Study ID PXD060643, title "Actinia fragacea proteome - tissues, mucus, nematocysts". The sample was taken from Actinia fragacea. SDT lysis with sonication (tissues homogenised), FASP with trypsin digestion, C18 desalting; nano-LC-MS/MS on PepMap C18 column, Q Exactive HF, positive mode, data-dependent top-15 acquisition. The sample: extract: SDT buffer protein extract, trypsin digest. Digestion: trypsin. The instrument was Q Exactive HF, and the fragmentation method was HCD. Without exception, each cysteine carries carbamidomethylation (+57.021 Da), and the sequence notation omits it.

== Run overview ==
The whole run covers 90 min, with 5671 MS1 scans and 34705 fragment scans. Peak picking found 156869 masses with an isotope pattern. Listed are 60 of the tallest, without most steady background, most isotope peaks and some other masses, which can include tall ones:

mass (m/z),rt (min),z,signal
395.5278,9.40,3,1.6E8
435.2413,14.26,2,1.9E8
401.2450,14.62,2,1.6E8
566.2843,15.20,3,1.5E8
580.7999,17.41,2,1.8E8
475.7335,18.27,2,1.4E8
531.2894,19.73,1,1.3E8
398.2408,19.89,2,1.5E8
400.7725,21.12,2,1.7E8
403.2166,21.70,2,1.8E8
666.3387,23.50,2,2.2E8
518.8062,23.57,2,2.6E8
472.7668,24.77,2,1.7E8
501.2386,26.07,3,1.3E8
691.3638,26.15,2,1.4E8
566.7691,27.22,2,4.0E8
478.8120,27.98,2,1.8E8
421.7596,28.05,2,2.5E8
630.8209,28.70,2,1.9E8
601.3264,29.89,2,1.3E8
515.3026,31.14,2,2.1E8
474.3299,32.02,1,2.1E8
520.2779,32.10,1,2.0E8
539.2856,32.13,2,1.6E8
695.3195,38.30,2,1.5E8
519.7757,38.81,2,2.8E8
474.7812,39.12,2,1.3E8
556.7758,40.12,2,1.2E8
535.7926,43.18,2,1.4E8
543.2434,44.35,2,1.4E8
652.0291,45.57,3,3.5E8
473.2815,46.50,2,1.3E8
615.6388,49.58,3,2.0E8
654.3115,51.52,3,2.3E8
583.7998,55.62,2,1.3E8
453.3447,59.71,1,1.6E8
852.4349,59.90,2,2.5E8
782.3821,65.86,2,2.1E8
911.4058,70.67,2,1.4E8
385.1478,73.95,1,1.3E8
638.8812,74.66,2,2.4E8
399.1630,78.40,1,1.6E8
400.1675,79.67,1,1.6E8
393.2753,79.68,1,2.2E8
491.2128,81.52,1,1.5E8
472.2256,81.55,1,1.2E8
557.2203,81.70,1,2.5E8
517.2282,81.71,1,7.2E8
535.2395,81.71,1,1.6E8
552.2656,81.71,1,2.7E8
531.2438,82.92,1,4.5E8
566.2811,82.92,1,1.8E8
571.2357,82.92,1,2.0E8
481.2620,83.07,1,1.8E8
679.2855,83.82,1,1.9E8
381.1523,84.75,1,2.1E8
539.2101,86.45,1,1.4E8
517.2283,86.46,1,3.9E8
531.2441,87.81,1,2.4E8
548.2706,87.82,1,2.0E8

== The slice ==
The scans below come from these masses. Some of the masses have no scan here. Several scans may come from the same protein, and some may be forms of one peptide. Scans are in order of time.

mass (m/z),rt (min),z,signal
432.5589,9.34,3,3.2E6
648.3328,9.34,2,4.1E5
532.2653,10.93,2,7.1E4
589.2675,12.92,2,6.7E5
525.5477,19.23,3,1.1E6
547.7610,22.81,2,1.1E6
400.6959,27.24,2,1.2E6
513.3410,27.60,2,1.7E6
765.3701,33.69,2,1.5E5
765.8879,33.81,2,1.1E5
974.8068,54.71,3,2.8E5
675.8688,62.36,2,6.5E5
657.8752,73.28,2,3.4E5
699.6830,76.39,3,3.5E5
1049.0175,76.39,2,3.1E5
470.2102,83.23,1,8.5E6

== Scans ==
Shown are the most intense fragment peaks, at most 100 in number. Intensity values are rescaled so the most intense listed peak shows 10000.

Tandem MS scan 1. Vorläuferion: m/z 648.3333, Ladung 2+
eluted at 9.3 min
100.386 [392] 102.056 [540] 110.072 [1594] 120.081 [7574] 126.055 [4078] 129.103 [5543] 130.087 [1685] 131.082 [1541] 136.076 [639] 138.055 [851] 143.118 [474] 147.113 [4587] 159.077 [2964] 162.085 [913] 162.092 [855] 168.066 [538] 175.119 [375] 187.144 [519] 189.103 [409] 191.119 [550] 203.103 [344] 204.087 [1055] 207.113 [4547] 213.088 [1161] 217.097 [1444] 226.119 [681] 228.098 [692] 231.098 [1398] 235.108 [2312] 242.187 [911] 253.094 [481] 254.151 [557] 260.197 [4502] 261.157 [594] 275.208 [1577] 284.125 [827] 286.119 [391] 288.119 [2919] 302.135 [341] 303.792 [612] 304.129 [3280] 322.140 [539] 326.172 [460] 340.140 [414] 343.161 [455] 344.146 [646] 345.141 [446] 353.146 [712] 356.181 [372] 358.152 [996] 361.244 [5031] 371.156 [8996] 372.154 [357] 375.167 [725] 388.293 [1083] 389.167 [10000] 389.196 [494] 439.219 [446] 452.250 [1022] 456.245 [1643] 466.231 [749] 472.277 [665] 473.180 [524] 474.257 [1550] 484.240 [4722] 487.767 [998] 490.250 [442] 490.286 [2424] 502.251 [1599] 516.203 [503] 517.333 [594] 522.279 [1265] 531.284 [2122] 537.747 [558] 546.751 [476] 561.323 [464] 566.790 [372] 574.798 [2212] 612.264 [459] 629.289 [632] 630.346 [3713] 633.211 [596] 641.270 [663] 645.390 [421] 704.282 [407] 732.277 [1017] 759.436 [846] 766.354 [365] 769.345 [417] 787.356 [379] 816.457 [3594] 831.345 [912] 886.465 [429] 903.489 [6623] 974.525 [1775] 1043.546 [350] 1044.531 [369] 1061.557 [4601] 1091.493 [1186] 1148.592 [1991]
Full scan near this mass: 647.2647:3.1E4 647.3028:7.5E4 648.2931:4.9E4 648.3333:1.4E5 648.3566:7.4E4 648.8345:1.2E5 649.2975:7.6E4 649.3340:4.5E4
Annotated peaks:
* 102.056 = E immonium
* 120.081 = F immonium
* 129.103 = y1-H2O
* 130.087 = y1-NH3
* 147.113 = y1
* 207.113 = a2
* 217.097 = b2-H2O
* 235.108 = b2
* 275.208 = y2
* 304.129 = b3-H2O
* 322.140 = b3
* 372.154 = internal-NQE
* 375.167 = b4-H2O
* 388.293 = y3
* 452.250 = y8^2
* 487.767 = y9^2
* 517.333 = y4
* 522.279 = y10-H2O^2
* 531.284 = y10^2
* 574.798 = y11^2
* 645.390 = y5
* 759.436 = y6
* 816.457 = y7
* 886.465 = y8-NH3
* 903.489 = y8
* 974.525 = y9
* 1043.546 = y10-H2O
* 1044.531 = y10-NH3
* 1061.557 = y10
* 1148.592 = y11
Ranked matches: {"FSSASGNQEIKK": "99%"}

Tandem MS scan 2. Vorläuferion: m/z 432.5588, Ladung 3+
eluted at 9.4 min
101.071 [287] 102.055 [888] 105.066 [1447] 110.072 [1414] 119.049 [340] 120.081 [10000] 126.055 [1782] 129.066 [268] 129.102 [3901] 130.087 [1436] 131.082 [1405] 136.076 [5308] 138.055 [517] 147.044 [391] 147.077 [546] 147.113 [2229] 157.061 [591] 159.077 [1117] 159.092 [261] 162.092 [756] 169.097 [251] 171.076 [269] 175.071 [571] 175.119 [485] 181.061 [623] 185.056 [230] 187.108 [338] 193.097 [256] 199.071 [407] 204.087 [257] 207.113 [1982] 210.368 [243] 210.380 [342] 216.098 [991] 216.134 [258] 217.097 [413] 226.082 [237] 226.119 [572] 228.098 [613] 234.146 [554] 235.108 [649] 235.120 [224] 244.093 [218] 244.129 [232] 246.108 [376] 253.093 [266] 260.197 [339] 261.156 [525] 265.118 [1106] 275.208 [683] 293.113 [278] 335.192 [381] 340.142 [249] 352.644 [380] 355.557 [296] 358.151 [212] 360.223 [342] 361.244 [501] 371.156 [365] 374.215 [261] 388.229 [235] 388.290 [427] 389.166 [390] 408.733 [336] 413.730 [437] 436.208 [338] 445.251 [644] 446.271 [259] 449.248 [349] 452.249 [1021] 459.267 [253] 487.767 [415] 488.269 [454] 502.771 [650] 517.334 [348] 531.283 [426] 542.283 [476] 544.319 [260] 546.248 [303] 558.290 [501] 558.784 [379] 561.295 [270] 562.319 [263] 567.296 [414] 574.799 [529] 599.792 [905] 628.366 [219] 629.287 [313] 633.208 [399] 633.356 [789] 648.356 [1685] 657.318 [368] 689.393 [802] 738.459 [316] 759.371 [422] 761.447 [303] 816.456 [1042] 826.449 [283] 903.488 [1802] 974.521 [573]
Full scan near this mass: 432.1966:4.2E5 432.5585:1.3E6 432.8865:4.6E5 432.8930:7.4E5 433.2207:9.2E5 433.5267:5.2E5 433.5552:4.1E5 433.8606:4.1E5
Same neutral mass as scan 1, at another charge and at about the same time. Shared peaks include scan 1's y4, y7, y8, y8^2, y9, y9^2, y10^2 and y11^2.
Annotated peaks:
* 101.071 = Q immonium
* 102.055 = E immonium
* 120.081 = F immonium
* 129.102 = y1-H2O
* 130.087 = y1-NH3
* 147.113 = y1
* 207.113 = a2
* 216.098 = internal-ASG
* 217.097 = b2-H2O
* 228.098 = internal-SSA-H2O
* 235.108 = b2
* 246.108 = internal-SSA
* 275.208 = y2
* 388.290 = y3
* 408.733 = y7^2
* 452.249 = y8^2
* 487.767 = y9^2
* 488.269 = y9^2 13C
* 517.334 = y4
* 531.283 = y10^2
* 574.799 = y11^2
* 628.366 = y5-NH3
* 816.456 = y7
* 903.488 = y8
* 974.521 = y9
Ranked matches: {"FSSASGNQEIKK": "99%"}

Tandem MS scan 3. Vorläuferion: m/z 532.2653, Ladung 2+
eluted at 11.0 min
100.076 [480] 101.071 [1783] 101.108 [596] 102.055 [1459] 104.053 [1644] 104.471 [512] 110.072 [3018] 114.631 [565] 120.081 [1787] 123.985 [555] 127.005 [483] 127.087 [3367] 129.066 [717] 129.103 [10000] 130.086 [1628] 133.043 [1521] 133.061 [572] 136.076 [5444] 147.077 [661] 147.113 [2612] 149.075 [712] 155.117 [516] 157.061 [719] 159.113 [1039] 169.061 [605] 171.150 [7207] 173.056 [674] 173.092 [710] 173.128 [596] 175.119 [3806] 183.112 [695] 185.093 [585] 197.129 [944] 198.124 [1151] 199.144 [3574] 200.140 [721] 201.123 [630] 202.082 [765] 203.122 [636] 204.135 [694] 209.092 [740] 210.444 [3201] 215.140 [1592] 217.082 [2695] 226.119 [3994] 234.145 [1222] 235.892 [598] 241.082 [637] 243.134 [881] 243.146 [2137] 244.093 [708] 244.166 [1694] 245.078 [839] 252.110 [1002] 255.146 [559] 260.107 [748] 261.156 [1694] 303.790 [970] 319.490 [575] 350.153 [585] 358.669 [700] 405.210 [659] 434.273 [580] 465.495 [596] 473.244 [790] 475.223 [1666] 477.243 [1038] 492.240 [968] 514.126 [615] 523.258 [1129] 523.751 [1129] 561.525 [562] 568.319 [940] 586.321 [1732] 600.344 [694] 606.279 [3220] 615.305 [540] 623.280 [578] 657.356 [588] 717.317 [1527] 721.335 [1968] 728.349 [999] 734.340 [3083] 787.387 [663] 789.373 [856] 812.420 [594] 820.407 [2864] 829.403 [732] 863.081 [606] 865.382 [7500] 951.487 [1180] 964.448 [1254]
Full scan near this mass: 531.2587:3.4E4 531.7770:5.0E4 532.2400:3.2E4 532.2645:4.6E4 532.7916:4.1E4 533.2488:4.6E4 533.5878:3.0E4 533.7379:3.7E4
Annotated peaks:
* 101.071 = Q immonium
* 102.055 = E immonium
* 104.053 = M immonium
* 171.150 = a2
* 175.119 = y1
* 199.144 = b2
* 358.669 = y6-H2O^2
* 405.210 = y3
* 492.240 = y4
* 523.258 = precursor-H2O^2
* 523.751 = precursor-NH3^2
* 606.279 = y5
* 717.317 = y6-NH3
* 734.340 = y6
* 865.382 = y7
* 964.448 = y8
Ranked matches: {"VVMQNSTER": "99%"}

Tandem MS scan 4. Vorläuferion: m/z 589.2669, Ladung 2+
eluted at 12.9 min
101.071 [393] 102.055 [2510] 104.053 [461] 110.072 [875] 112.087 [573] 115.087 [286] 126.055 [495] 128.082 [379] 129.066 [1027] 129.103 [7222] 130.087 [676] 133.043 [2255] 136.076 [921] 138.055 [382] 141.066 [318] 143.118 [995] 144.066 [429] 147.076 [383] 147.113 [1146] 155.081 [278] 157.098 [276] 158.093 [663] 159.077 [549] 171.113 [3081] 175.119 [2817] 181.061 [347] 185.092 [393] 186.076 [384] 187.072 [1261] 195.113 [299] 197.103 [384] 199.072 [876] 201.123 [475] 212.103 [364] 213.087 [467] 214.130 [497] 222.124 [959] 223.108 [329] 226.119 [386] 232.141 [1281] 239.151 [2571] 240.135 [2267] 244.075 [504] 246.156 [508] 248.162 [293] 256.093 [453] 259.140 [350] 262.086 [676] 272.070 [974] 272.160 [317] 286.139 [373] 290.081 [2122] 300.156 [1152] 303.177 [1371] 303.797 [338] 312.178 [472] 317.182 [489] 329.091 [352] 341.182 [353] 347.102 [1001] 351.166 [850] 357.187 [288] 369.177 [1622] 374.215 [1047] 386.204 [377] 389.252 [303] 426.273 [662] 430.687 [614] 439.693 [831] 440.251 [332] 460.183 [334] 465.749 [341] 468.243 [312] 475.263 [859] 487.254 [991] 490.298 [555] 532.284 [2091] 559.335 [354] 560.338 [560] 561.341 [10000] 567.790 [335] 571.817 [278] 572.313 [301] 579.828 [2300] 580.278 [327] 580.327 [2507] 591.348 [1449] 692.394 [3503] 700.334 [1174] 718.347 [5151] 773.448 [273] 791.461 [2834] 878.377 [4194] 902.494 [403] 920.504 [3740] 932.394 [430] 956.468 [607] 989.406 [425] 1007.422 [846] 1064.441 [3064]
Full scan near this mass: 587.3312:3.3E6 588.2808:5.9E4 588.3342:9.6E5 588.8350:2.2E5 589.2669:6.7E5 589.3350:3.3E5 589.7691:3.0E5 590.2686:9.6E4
Annotated peaks:
* 102.055 = E immonium
* 112.087 = R-NH3 immonium
* 133.043 = C(cam) immonium
* 143.118 = a2
* 158.093 = y1-NH3
* 171.113 = b2
* 175.119 = y1
* 214.130 = y2-H2O
* 232.141 = y2
* 272.160 = a3
* 300.156 = b3
* 303.177 = y3
* 329.091 = internal-GEC-H2O
* 347.102 = internal-GEC
* 351.166 = y8-NH3^2
* 357.187 = y4-NH3
* 374.215 = y4
* 430.687 = y9-H2O^2
* 439.693 = y9^2
* 460.183 = b4
* 475.263 = y5
* 532.284 = y6
* 700.334 = y8-H2O
* 718.347 = y8
* 878.377 = y9
* 989.406 = y10-H2O
* 1007.422 = y10
* 1064.441 = y11
Ranked matches: {"LGECEGGTAAGR": "99%"}

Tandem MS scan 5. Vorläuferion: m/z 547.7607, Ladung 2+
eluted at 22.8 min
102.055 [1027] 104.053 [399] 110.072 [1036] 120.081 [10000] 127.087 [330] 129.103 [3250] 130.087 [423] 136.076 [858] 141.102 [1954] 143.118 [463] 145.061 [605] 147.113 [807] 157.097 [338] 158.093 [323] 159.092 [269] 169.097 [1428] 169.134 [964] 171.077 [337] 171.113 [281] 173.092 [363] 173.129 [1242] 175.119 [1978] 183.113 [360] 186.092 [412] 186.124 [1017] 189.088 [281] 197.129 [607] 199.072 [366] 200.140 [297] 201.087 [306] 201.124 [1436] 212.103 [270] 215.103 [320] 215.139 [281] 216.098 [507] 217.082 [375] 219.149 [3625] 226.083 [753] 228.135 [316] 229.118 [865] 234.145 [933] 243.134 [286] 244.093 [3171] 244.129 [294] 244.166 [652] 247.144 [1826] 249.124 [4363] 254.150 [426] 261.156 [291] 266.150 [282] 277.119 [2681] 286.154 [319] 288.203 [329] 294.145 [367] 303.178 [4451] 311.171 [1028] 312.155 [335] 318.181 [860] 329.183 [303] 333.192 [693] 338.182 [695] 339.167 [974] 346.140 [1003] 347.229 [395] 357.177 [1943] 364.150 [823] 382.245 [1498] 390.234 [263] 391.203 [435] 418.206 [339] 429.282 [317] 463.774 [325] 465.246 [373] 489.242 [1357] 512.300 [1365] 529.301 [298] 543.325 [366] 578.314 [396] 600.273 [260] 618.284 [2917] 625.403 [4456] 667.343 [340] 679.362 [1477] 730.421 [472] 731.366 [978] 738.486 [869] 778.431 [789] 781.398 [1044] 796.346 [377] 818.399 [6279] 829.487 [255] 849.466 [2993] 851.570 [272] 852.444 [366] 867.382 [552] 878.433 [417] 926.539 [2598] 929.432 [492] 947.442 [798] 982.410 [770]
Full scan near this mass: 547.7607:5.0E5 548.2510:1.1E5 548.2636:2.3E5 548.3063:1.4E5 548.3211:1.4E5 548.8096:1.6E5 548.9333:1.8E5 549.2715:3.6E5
Annotated peaks:
* 102.055 = E immonium
* 120.081 = F immonium
* 158.093 = y1-NH3
* 175.119 = y1
* 249.124 = a2
* 277.119 = b2
* 286.154 = y2-NH3
* 303.178 = y2
* 346.140 = b3-H2O
* 364.150 = b3
* 418.206 = y3
* 489.242 = y4
* 600.273 = y5-H2O
* 618.284 = y5
* 731.366 = y6
* 818.399 = y7
* 929.432 = y8-H2O
* 947.442 = y8
Ranked matches: {"FESIEADQR": "99%"}

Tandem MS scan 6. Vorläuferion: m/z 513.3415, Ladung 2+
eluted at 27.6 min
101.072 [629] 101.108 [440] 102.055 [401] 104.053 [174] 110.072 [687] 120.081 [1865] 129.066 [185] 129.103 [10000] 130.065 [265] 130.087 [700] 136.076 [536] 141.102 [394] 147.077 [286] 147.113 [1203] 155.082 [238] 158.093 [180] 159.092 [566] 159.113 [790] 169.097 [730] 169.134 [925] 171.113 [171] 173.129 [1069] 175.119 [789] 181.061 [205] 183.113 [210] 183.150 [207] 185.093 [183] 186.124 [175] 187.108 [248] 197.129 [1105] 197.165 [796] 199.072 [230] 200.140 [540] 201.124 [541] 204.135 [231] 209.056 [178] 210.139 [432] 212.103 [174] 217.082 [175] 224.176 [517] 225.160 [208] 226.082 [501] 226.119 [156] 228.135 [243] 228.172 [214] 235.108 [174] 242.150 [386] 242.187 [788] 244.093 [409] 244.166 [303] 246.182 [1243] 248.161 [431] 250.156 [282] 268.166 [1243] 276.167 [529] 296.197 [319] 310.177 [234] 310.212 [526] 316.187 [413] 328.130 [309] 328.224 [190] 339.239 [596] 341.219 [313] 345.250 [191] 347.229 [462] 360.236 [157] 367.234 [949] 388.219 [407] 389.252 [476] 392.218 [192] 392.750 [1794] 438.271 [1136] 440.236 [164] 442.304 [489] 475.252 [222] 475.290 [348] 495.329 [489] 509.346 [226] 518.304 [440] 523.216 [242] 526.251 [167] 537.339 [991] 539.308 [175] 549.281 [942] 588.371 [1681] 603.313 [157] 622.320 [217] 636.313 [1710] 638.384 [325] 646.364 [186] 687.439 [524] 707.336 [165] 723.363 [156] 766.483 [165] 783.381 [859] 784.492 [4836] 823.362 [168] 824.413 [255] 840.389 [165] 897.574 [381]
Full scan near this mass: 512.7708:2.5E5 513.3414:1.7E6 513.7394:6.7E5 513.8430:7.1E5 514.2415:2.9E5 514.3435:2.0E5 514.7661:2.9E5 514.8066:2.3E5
Annotated peaks:
* 101.072 = Q immonium
* 101.108 = a1
* 129.103 = y1-H2O
* 130.087 = y1-NH3
* 147.113 = y1
* 224.176 = b2-H2O
* 225.160 = b2-NH3
* 242.187 = b2
* 248.161 = y2
* 310.212 = internal-LPV
* 339.239 = b3
* 341.219 = internal-VLQ
* 347.229 = y3
* 392.750 = y7^2
* 438.271 = internal-PVLQ
* 475.290 = y4
* 537.339 = internal-PVLQV
* 588.371 = y5
* 638.384 = internal-PVLQVT
* 687.439 = y6
* 766.483 = y7-H2O
* 784.492 = y7
* 897.574 = y8
Ranked matches: {"KLPVLQVTK": "99%"}

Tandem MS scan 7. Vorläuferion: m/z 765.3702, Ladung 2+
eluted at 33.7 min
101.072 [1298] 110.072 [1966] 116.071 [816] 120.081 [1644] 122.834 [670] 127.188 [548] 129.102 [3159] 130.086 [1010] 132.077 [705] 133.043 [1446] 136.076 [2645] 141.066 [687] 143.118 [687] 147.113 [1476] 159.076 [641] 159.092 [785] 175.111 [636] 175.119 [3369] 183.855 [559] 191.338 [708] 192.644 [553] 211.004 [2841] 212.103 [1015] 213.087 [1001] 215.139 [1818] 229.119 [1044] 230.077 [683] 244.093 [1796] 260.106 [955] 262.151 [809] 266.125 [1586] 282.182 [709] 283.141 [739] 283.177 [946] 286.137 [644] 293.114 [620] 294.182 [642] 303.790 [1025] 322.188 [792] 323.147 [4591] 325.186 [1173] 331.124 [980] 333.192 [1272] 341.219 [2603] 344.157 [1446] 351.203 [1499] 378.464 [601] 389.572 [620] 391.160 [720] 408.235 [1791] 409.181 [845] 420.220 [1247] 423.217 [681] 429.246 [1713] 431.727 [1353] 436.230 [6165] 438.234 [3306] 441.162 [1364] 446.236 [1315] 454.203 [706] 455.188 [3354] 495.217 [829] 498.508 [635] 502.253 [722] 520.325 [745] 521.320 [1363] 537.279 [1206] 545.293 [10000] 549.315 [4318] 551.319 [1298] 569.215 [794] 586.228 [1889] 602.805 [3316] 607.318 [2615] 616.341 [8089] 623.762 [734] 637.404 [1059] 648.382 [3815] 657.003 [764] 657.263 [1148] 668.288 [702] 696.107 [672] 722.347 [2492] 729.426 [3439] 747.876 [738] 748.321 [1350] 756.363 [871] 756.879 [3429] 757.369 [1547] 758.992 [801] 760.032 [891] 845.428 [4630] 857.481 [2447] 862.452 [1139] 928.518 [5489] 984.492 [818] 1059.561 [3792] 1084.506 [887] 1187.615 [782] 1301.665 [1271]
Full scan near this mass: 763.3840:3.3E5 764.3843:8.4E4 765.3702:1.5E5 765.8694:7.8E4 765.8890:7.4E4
Annotated peaks:
* 101.072 = Q immonium
* 175.119 = y1
* 213.087 = b2
* 262.151 = y2
* 420.220 = y4
* 429.246 = y8^2
* 455.188 = b4
* 616.341 = y6
* 729.426 = y7
* 756.363 = precursor-H2O^2
* 857.481 = y8
* 928.518 = y9
Ranked matches: {"[Gln->pyro-Glu]-QTNQM[Oxidation]AQLPVGTSR": "90%"}

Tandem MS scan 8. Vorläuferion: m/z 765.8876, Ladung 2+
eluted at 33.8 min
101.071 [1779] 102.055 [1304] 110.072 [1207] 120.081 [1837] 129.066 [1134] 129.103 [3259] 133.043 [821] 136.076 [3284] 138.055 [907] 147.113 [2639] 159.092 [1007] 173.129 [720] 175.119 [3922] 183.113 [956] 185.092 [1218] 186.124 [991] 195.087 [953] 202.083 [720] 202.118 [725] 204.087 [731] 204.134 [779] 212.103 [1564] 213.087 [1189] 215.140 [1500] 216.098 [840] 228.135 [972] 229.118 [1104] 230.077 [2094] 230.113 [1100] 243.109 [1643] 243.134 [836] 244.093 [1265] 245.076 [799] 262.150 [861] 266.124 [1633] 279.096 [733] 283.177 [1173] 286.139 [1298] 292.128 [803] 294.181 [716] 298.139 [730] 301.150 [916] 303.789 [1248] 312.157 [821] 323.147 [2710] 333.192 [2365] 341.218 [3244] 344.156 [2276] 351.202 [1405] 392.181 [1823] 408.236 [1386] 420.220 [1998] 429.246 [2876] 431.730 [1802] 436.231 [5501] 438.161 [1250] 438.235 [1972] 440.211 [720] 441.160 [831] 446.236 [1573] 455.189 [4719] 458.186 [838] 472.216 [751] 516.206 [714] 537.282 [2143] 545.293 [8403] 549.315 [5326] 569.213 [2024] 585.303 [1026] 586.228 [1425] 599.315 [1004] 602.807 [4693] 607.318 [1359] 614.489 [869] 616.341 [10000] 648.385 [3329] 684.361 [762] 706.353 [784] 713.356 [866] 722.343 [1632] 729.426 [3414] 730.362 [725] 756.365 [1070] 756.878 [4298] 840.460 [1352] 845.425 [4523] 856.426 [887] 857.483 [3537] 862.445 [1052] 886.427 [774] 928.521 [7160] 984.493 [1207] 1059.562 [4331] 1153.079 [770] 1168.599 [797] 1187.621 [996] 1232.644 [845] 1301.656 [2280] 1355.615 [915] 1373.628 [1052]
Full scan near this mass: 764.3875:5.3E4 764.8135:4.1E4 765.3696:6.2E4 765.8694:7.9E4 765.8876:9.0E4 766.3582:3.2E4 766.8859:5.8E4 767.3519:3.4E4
Relative to scan 7, this peptide measures about 1.03 Da heavier. Recurring here: scan 7's y1, y2, y4, y6, y7, y8, y8^2 and y9.
Annotated peaks:
* 101.071 = a1
* 175.119 = y1
* 202.118 = a2
* 212.103 = b2-H2O
* 213.087 = b2-NH3
* 230.113 = b2
* 262.150 = y2
* 344.156 = b3
* 420.220 = y4
* 429.246 = y8^2
* 455.189 = b4-NH3
* 472.216 = b4
* 585.303 = y11-H2O^2
* 586.228 = b5-NH3
* 599.315 = y6-NH3
* 616.341 = y6
* 729.426 = y7
* 756.878 = precursor-H2O^2
* 840.460 = y8-NH3
* 857.483 = y8
* 928.521 = y9
* 1059.562 = y10
* 1187.621 = y11
* 1301.656 = y12
Ranked matches: {"QTNQMAQLPVGTSR": "99%"}

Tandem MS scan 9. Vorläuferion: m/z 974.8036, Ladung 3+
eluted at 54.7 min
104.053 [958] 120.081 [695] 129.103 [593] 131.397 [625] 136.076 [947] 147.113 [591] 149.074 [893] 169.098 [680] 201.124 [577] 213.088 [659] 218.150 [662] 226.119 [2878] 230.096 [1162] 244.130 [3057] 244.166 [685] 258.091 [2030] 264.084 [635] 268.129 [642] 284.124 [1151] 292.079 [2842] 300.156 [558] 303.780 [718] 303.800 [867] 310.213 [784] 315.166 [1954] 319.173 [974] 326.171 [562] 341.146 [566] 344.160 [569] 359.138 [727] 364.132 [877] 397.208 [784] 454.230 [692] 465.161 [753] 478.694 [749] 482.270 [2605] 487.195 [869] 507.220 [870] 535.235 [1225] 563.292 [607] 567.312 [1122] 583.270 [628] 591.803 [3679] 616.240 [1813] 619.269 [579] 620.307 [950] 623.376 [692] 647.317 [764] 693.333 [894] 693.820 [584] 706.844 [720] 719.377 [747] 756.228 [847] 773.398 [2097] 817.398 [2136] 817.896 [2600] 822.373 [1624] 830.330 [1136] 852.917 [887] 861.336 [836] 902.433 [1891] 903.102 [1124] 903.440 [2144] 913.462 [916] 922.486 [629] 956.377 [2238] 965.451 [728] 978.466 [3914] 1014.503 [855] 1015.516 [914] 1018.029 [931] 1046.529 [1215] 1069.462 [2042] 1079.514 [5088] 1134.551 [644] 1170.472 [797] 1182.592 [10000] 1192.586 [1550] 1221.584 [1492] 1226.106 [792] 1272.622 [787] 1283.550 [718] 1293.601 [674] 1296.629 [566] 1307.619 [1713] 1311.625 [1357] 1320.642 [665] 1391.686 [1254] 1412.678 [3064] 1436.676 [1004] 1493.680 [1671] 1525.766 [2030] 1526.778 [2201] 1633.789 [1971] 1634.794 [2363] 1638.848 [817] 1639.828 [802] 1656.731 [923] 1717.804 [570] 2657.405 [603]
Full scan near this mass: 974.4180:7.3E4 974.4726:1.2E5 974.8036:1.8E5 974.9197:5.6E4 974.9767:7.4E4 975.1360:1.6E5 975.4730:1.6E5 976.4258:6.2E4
Annotated peaks:
* 129.103 = y1-H2O
* 147.113 = y1
* 201.124 = y2-NH3
* 218.150 = y2
* 284.124 = internal-EGP
* 300.156 = internal-GEI
* 341.146 = internal-EGPG
* 359.138 = internal-PCT
* 397.208 = internal-PGEI
* 487.195 = internal-PCTQ
* 507.220 = y4
* 563.292 = internal-PATGHV
* 591.803 = y11^2
* 616.240 = internal-PCTQE
* 620.307 = y5
* 623.376 = internal-PGEIII
* 647.317 = y12-H2O^2
* 706.844 = y13^2
* 719.377 = y6
* 830.330 = b7
* 903.102 = y25^3
* 903.440 = y25^3 13C
* 913.462 = y8
* 1014.503 = y9
* 1018.029 = y19^2
* 1046.529 = y20^2
* 1170.472 = b11
* 1182.592 = y11
* 1283.550 = b12
* 1293.601 = y12-H2O
* 1296.629 = y24-H2O^2
* 1311.625 = y12
* 1412.678 = y13
* 1525.766 = y14
* 1526.778 = y14 13C
* 1638.848 = y15
Ranked matches: {"VDPCTQEGPGEIIITEPATGHVLCEAK with an M+1 precursor": "95%"}

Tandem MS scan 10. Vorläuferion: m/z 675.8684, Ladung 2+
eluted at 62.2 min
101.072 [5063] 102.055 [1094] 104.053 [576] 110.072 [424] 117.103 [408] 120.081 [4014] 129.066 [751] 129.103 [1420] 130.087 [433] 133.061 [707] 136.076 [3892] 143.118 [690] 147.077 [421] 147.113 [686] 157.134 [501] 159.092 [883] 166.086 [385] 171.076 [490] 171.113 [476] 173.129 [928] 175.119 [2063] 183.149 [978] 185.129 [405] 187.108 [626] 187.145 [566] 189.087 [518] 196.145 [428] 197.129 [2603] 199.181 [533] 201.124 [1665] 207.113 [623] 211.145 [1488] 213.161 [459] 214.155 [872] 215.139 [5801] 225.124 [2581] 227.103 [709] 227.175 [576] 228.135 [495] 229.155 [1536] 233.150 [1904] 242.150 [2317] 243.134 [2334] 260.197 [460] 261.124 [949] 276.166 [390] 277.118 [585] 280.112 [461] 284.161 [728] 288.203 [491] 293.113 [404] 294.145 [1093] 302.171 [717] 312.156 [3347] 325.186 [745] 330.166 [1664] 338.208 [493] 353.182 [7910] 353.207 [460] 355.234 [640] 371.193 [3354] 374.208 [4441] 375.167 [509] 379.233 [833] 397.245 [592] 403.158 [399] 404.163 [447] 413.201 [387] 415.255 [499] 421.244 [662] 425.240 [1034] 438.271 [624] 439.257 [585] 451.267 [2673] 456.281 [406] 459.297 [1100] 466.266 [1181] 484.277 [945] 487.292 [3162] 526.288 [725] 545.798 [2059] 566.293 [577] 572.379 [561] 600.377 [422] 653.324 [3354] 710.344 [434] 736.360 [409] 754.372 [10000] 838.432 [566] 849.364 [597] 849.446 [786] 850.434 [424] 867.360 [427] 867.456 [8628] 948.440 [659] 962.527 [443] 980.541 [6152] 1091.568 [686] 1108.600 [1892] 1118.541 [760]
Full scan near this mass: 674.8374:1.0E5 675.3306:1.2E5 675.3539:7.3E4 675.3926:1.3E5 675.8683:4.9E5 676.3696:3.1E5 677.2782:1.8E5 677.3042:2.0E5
Annotated peaks:
* 101.072 = Q immonium
* 102.055 = a1
* 136.076 = Y immonium
* 171.076 = internal-TS-H2O
* 175.119 = y1
* 189.087 = internal-TS
* 199.181 = internal-LL-CO
* 214.155 = internal-LQ-CO
* 215.139 = a2
* 225.124 = b2-H2O
* 227.175 = internal-LL
* 242.150 = internal-LQ
* 243.134 = b2
* 284.161 = internal-LTS-H2O
* 288.203 = y2
* 302.171 = internal-LTS
* 353.182 = b3-H2O
* 355.234 = internal-LQL
* 371.193 = b3
* 415.255 = internal-LLTS
* 451.267 = y3
* 456.281 = a4
* 466.266 = b4-H2O
* 484.277 = b4
* 545.798 = y9-H2O^2
* 566.293 = y4
* 653.324 = y5
* 736.360 = y6-H2O
* 754.372 = y6
* 849.446 = y7-H2O
* 850.434 = y7-NH3
* 867.456 = y7
* 962.527 = y8-H2O
* 980.541 = y8
* 1091.568 = y9-NH3
* 1108.600 = y9
Ranked matches: {"ELQLLTSDYLR": "99%"}

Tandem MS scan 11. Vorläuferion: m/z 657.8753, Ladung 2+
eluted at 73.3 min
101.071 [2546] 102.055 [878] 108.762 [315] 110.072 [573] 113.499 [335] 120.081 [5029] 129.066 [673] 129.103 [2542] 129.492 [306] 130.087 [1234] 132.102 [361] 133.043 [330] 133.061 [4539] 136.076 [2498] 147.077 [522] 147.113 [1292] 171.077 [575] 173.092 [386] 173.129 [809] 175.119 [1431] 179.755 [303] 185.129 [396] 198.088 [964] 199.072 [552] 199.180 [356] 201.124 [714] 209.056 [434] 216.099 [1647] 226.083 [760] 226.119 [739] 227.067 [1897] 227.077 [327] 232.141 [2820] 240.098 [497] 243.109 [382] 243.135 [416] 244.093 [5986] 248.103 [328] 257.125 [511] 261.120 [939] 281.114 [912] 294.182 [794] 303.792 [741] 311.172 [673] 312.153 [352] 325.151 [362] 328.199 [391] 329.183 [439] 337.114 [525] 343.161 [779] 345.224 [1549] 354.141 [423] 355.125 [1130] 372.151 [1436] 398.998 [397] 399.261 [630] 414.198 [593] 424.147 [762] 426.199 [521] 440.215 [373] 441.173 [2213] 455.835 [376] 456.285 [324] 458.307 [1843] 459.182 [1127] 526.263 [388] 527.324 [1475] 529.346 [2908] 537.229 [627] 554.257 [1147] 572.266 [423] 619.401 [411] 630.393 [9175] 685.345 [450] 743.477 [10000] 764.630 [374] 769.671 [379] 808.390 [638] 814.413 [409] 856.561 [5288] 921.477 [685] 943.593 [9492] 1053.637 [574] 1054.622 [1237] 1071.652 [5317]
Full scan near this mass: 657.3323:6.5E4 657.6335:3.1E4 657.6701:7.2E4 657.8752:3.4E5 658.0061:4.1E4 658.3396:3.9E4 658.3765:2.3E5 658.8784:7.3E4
Annotated peaks:
* 101.071 = Q immonium
* 173.092 = internal-TA
* 173.129 = internal-SL-CO
* 175.119 = y1
* 185.129 = internal-AL
* 201.124 = internal-SL
* 216.099 = a2
* 226.083 = b2-H2O
* 227.067 = b2-NH3
* 232.141 = y2
* 244.093 = b2
* 257.125 = internal-QQ
* 311.172 = internal-QSL-H2O
* 328.199 = y3-NH3
* 329.183 = internal-QSL
* 345.224 = y3
* 354.141 = b3-H2O
* 355.125 = b3-NH3
* 372.151 = b3
* 399.261 = internal-LITA
* 441.173 = b4-H2O
* 458.307 = y4
* 459.182 = b4
* 527.324 = y10-H2O^2
* 529.346 = y5
* 554.257 = b5-H2O
* 572.266 = b5
* 630.393 = y6
* 685.345 = b6
* 743.477 = y7
* 856.561 = y8
* 943.593 = y9
* 1053.637 = y10-H2O
* 1054.622 = y10-NH3
* 1071.652 = y10
Ranked matches: {"DQQSLITALIGR": "99%"}

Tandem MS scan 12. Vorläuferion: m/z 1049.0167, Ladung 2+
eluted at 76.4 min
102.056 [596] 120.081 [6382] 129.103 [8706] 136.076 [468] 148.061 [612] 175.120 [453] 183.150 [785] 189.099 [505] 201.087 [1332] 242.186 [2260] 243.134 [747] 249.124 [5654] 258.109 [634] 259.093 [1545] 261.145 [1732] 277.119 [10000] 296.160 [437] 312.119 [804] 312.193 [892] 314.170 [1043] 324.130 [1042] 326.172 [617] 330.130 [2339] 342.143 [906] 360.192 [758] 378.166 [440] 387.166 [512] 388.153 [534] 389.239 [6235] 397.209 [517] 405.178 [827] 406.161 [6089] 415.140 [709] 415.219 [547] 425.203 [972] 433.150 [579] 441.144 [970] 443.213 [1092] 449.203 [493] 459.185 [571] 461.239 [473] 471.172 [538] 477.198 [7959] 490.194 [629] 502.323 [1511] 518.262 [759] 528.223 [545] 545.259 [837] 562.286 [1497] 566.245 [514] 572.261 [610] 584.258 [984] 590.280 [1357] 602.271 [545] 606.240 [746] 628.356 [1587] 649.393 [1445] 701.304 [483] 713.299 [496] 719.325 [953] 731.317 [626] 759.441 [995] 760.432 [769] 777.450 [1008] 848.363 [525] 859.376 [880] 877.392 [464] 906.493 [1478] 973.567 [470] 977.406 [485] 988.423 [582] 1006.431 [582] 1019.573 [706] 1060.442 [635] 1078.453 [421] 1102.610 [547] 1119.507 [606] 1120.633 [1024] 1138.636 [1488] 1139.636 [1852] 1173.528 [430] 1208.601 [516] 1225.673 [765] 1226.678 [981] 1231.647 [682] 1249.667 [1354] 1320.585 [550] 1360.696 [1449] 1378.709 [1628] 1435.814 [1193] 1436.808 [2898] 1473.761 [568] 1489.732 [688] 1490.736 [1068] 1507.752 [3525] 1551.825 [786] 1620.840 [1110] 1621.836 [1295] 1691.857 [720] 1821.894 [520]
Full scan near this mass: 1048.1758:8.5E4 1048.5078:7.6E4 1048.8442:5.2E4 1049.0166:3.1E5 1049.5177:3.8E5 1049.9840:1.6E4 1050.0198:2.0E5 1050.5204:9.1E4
Annotated peaks:
* 102.056 = E immonium
* 120.081 = F immonium
* 148.061 = y1
* 201.087 = internal-EA
* 242.186 = internal-LK
* 243.134 = y2-H2O
* 249.124 = a2
* 258.109 = internal-EQ
* 259.093 = internal-EE
* 261.145 = y2
* 277.119 = b2
* 296.160 = internal-EAI-H2O
* 312.119 = internal-EEA-H2O
* 314.170 = internal-EAI
* 330.130 = internal-EEA
* 378.166 = a3
* 387.166 = internal-EQF-H2O
* 388.153 = b3-H2O
* 389.239 = y3
* 405.178 = internal-EQF
* 406.161 = b3
* 443.213 = internal-EEAI
* 449.203 = a4
* 459.185 = b4-H2O
* 477.198 = b4
* 502.323 = y4
* 518.262 = internal-LEQF
* 562.286 = a5
* 590.280 = b5
* 649.393 = y5
* 719.325 = b6
* 759.441 = y6-H2O
* 777.450 = y6
* 848.363 = b7
* 906.493 = y7
* 977.406 = b8
* 1019.573 = y8
* 1060.442 = b9-H2O
* 1078.453 = b9
* 1102.610 = y9-H2O
* 1120.633 = y9
* 1173.528 = b10-H2O
* 1231.647 = y10-H2O
* 1249.667 = y10
* 1320.585 = b11
* 1360.696 = y11-H2O
* 1378.709 = y11
* 1489.732 = y12-H2O
* 1490.736 = y12-NH3
* 1507.752 = y12
* 1620.840 = y13
* 1621.836 = y13 13C
* 1691.857 = y14
Ranked matches: {"FEEAIEEETLEQFLKLE": "99%"}

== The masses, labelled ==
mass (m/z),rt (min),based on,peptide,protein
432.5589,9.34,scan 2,FSSASGNQEIKK,SH3 domain-binding glutamic acid-rich-like protein (A0A6P8INB4)
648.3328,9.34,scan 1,FSSASGNQEIKK,SH3 domain-binding glutamic acid-rich-like protein (A0A6P8INB4)
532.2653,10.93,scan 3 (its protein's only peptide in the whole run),VVMQNSTER,Unconventional myosin-Ie-like isoform X1 (A0A6P8HFW3) (rests on one peptide)
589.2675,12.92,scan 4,LGECEGGTAAGR,Pericentriolar material 1 protein-like isoform X1 (A0A6P8HI87)
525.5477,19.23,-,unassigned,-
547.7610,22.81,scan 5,FESIEADQR,4-hydroxyphenylpyruvate dioxygenase (A0A6P8H8F0)
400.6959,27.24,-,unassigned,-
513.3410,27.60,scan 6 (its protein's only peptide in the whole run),KLPVLQVTK,Nucleolin-like (A0A6P8HIJ3) (rests on one peptide)
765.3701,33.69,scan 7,[Gln->pyro-Glu]-QTNQM[Oxidation]AQLPVGTSR,Pericentriolar material 1 protein-like isoform X1 (A0A6P8HI87)
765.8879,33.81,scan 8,QTNQMAQLPVGTSR,Pericentriolar material 1 protein-like isoform X1 (A0A6P8HI87)
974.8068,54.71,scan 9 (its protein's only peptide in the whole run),VDPCTQEGPGEIIITEPATGHVLCEAK with an M+1 precursor,4-trimethylaminobutyraldehyde dehydrogenase-like (A0A6P8IE98) (rests on one peptide)
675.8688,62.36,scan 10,ELQLLTSDYLR,Pericentriolar material 1 protein-like isoform X1 (A0A6P8HI87)
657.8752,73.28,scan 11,DQQSLITALIGR,Pericentriolar material 1 protein-like isoform X1 (A0A6P8HI87)
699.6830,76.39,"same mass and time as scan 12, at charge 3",FEEAIEEETLEQFLKLE,SH3 domain-binding glutamic acid-rich-like protein (A0A6P8INB4)
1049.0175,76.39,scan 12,FEEAIEEETLEQFLKLE,SH3 domain-binding glutamic acid-rich-like protein (A0A6P8INB4)
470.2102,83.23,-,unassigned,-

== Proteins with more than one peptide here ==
- Scans 1, 2 and 12: 2 peptides of SH3 domain-binding glutamic acid-rich-like protein (LOC116303176, A0A6P8INB4, Actinia tenebrosa). These scans cover residues 9-20 and 78-94 of its 94 residues.
- Scans 4, 7, 8, 10 and 11: 4 peptides of Pericentriolar material 1 protein-like isoform X1 (LOC116292407, A0A6P8HI87, Actinia tenebrosa). These scans cover residues 672-685, 1202-1213, 1625-1635 and 2109-2120 of its 2258 residues.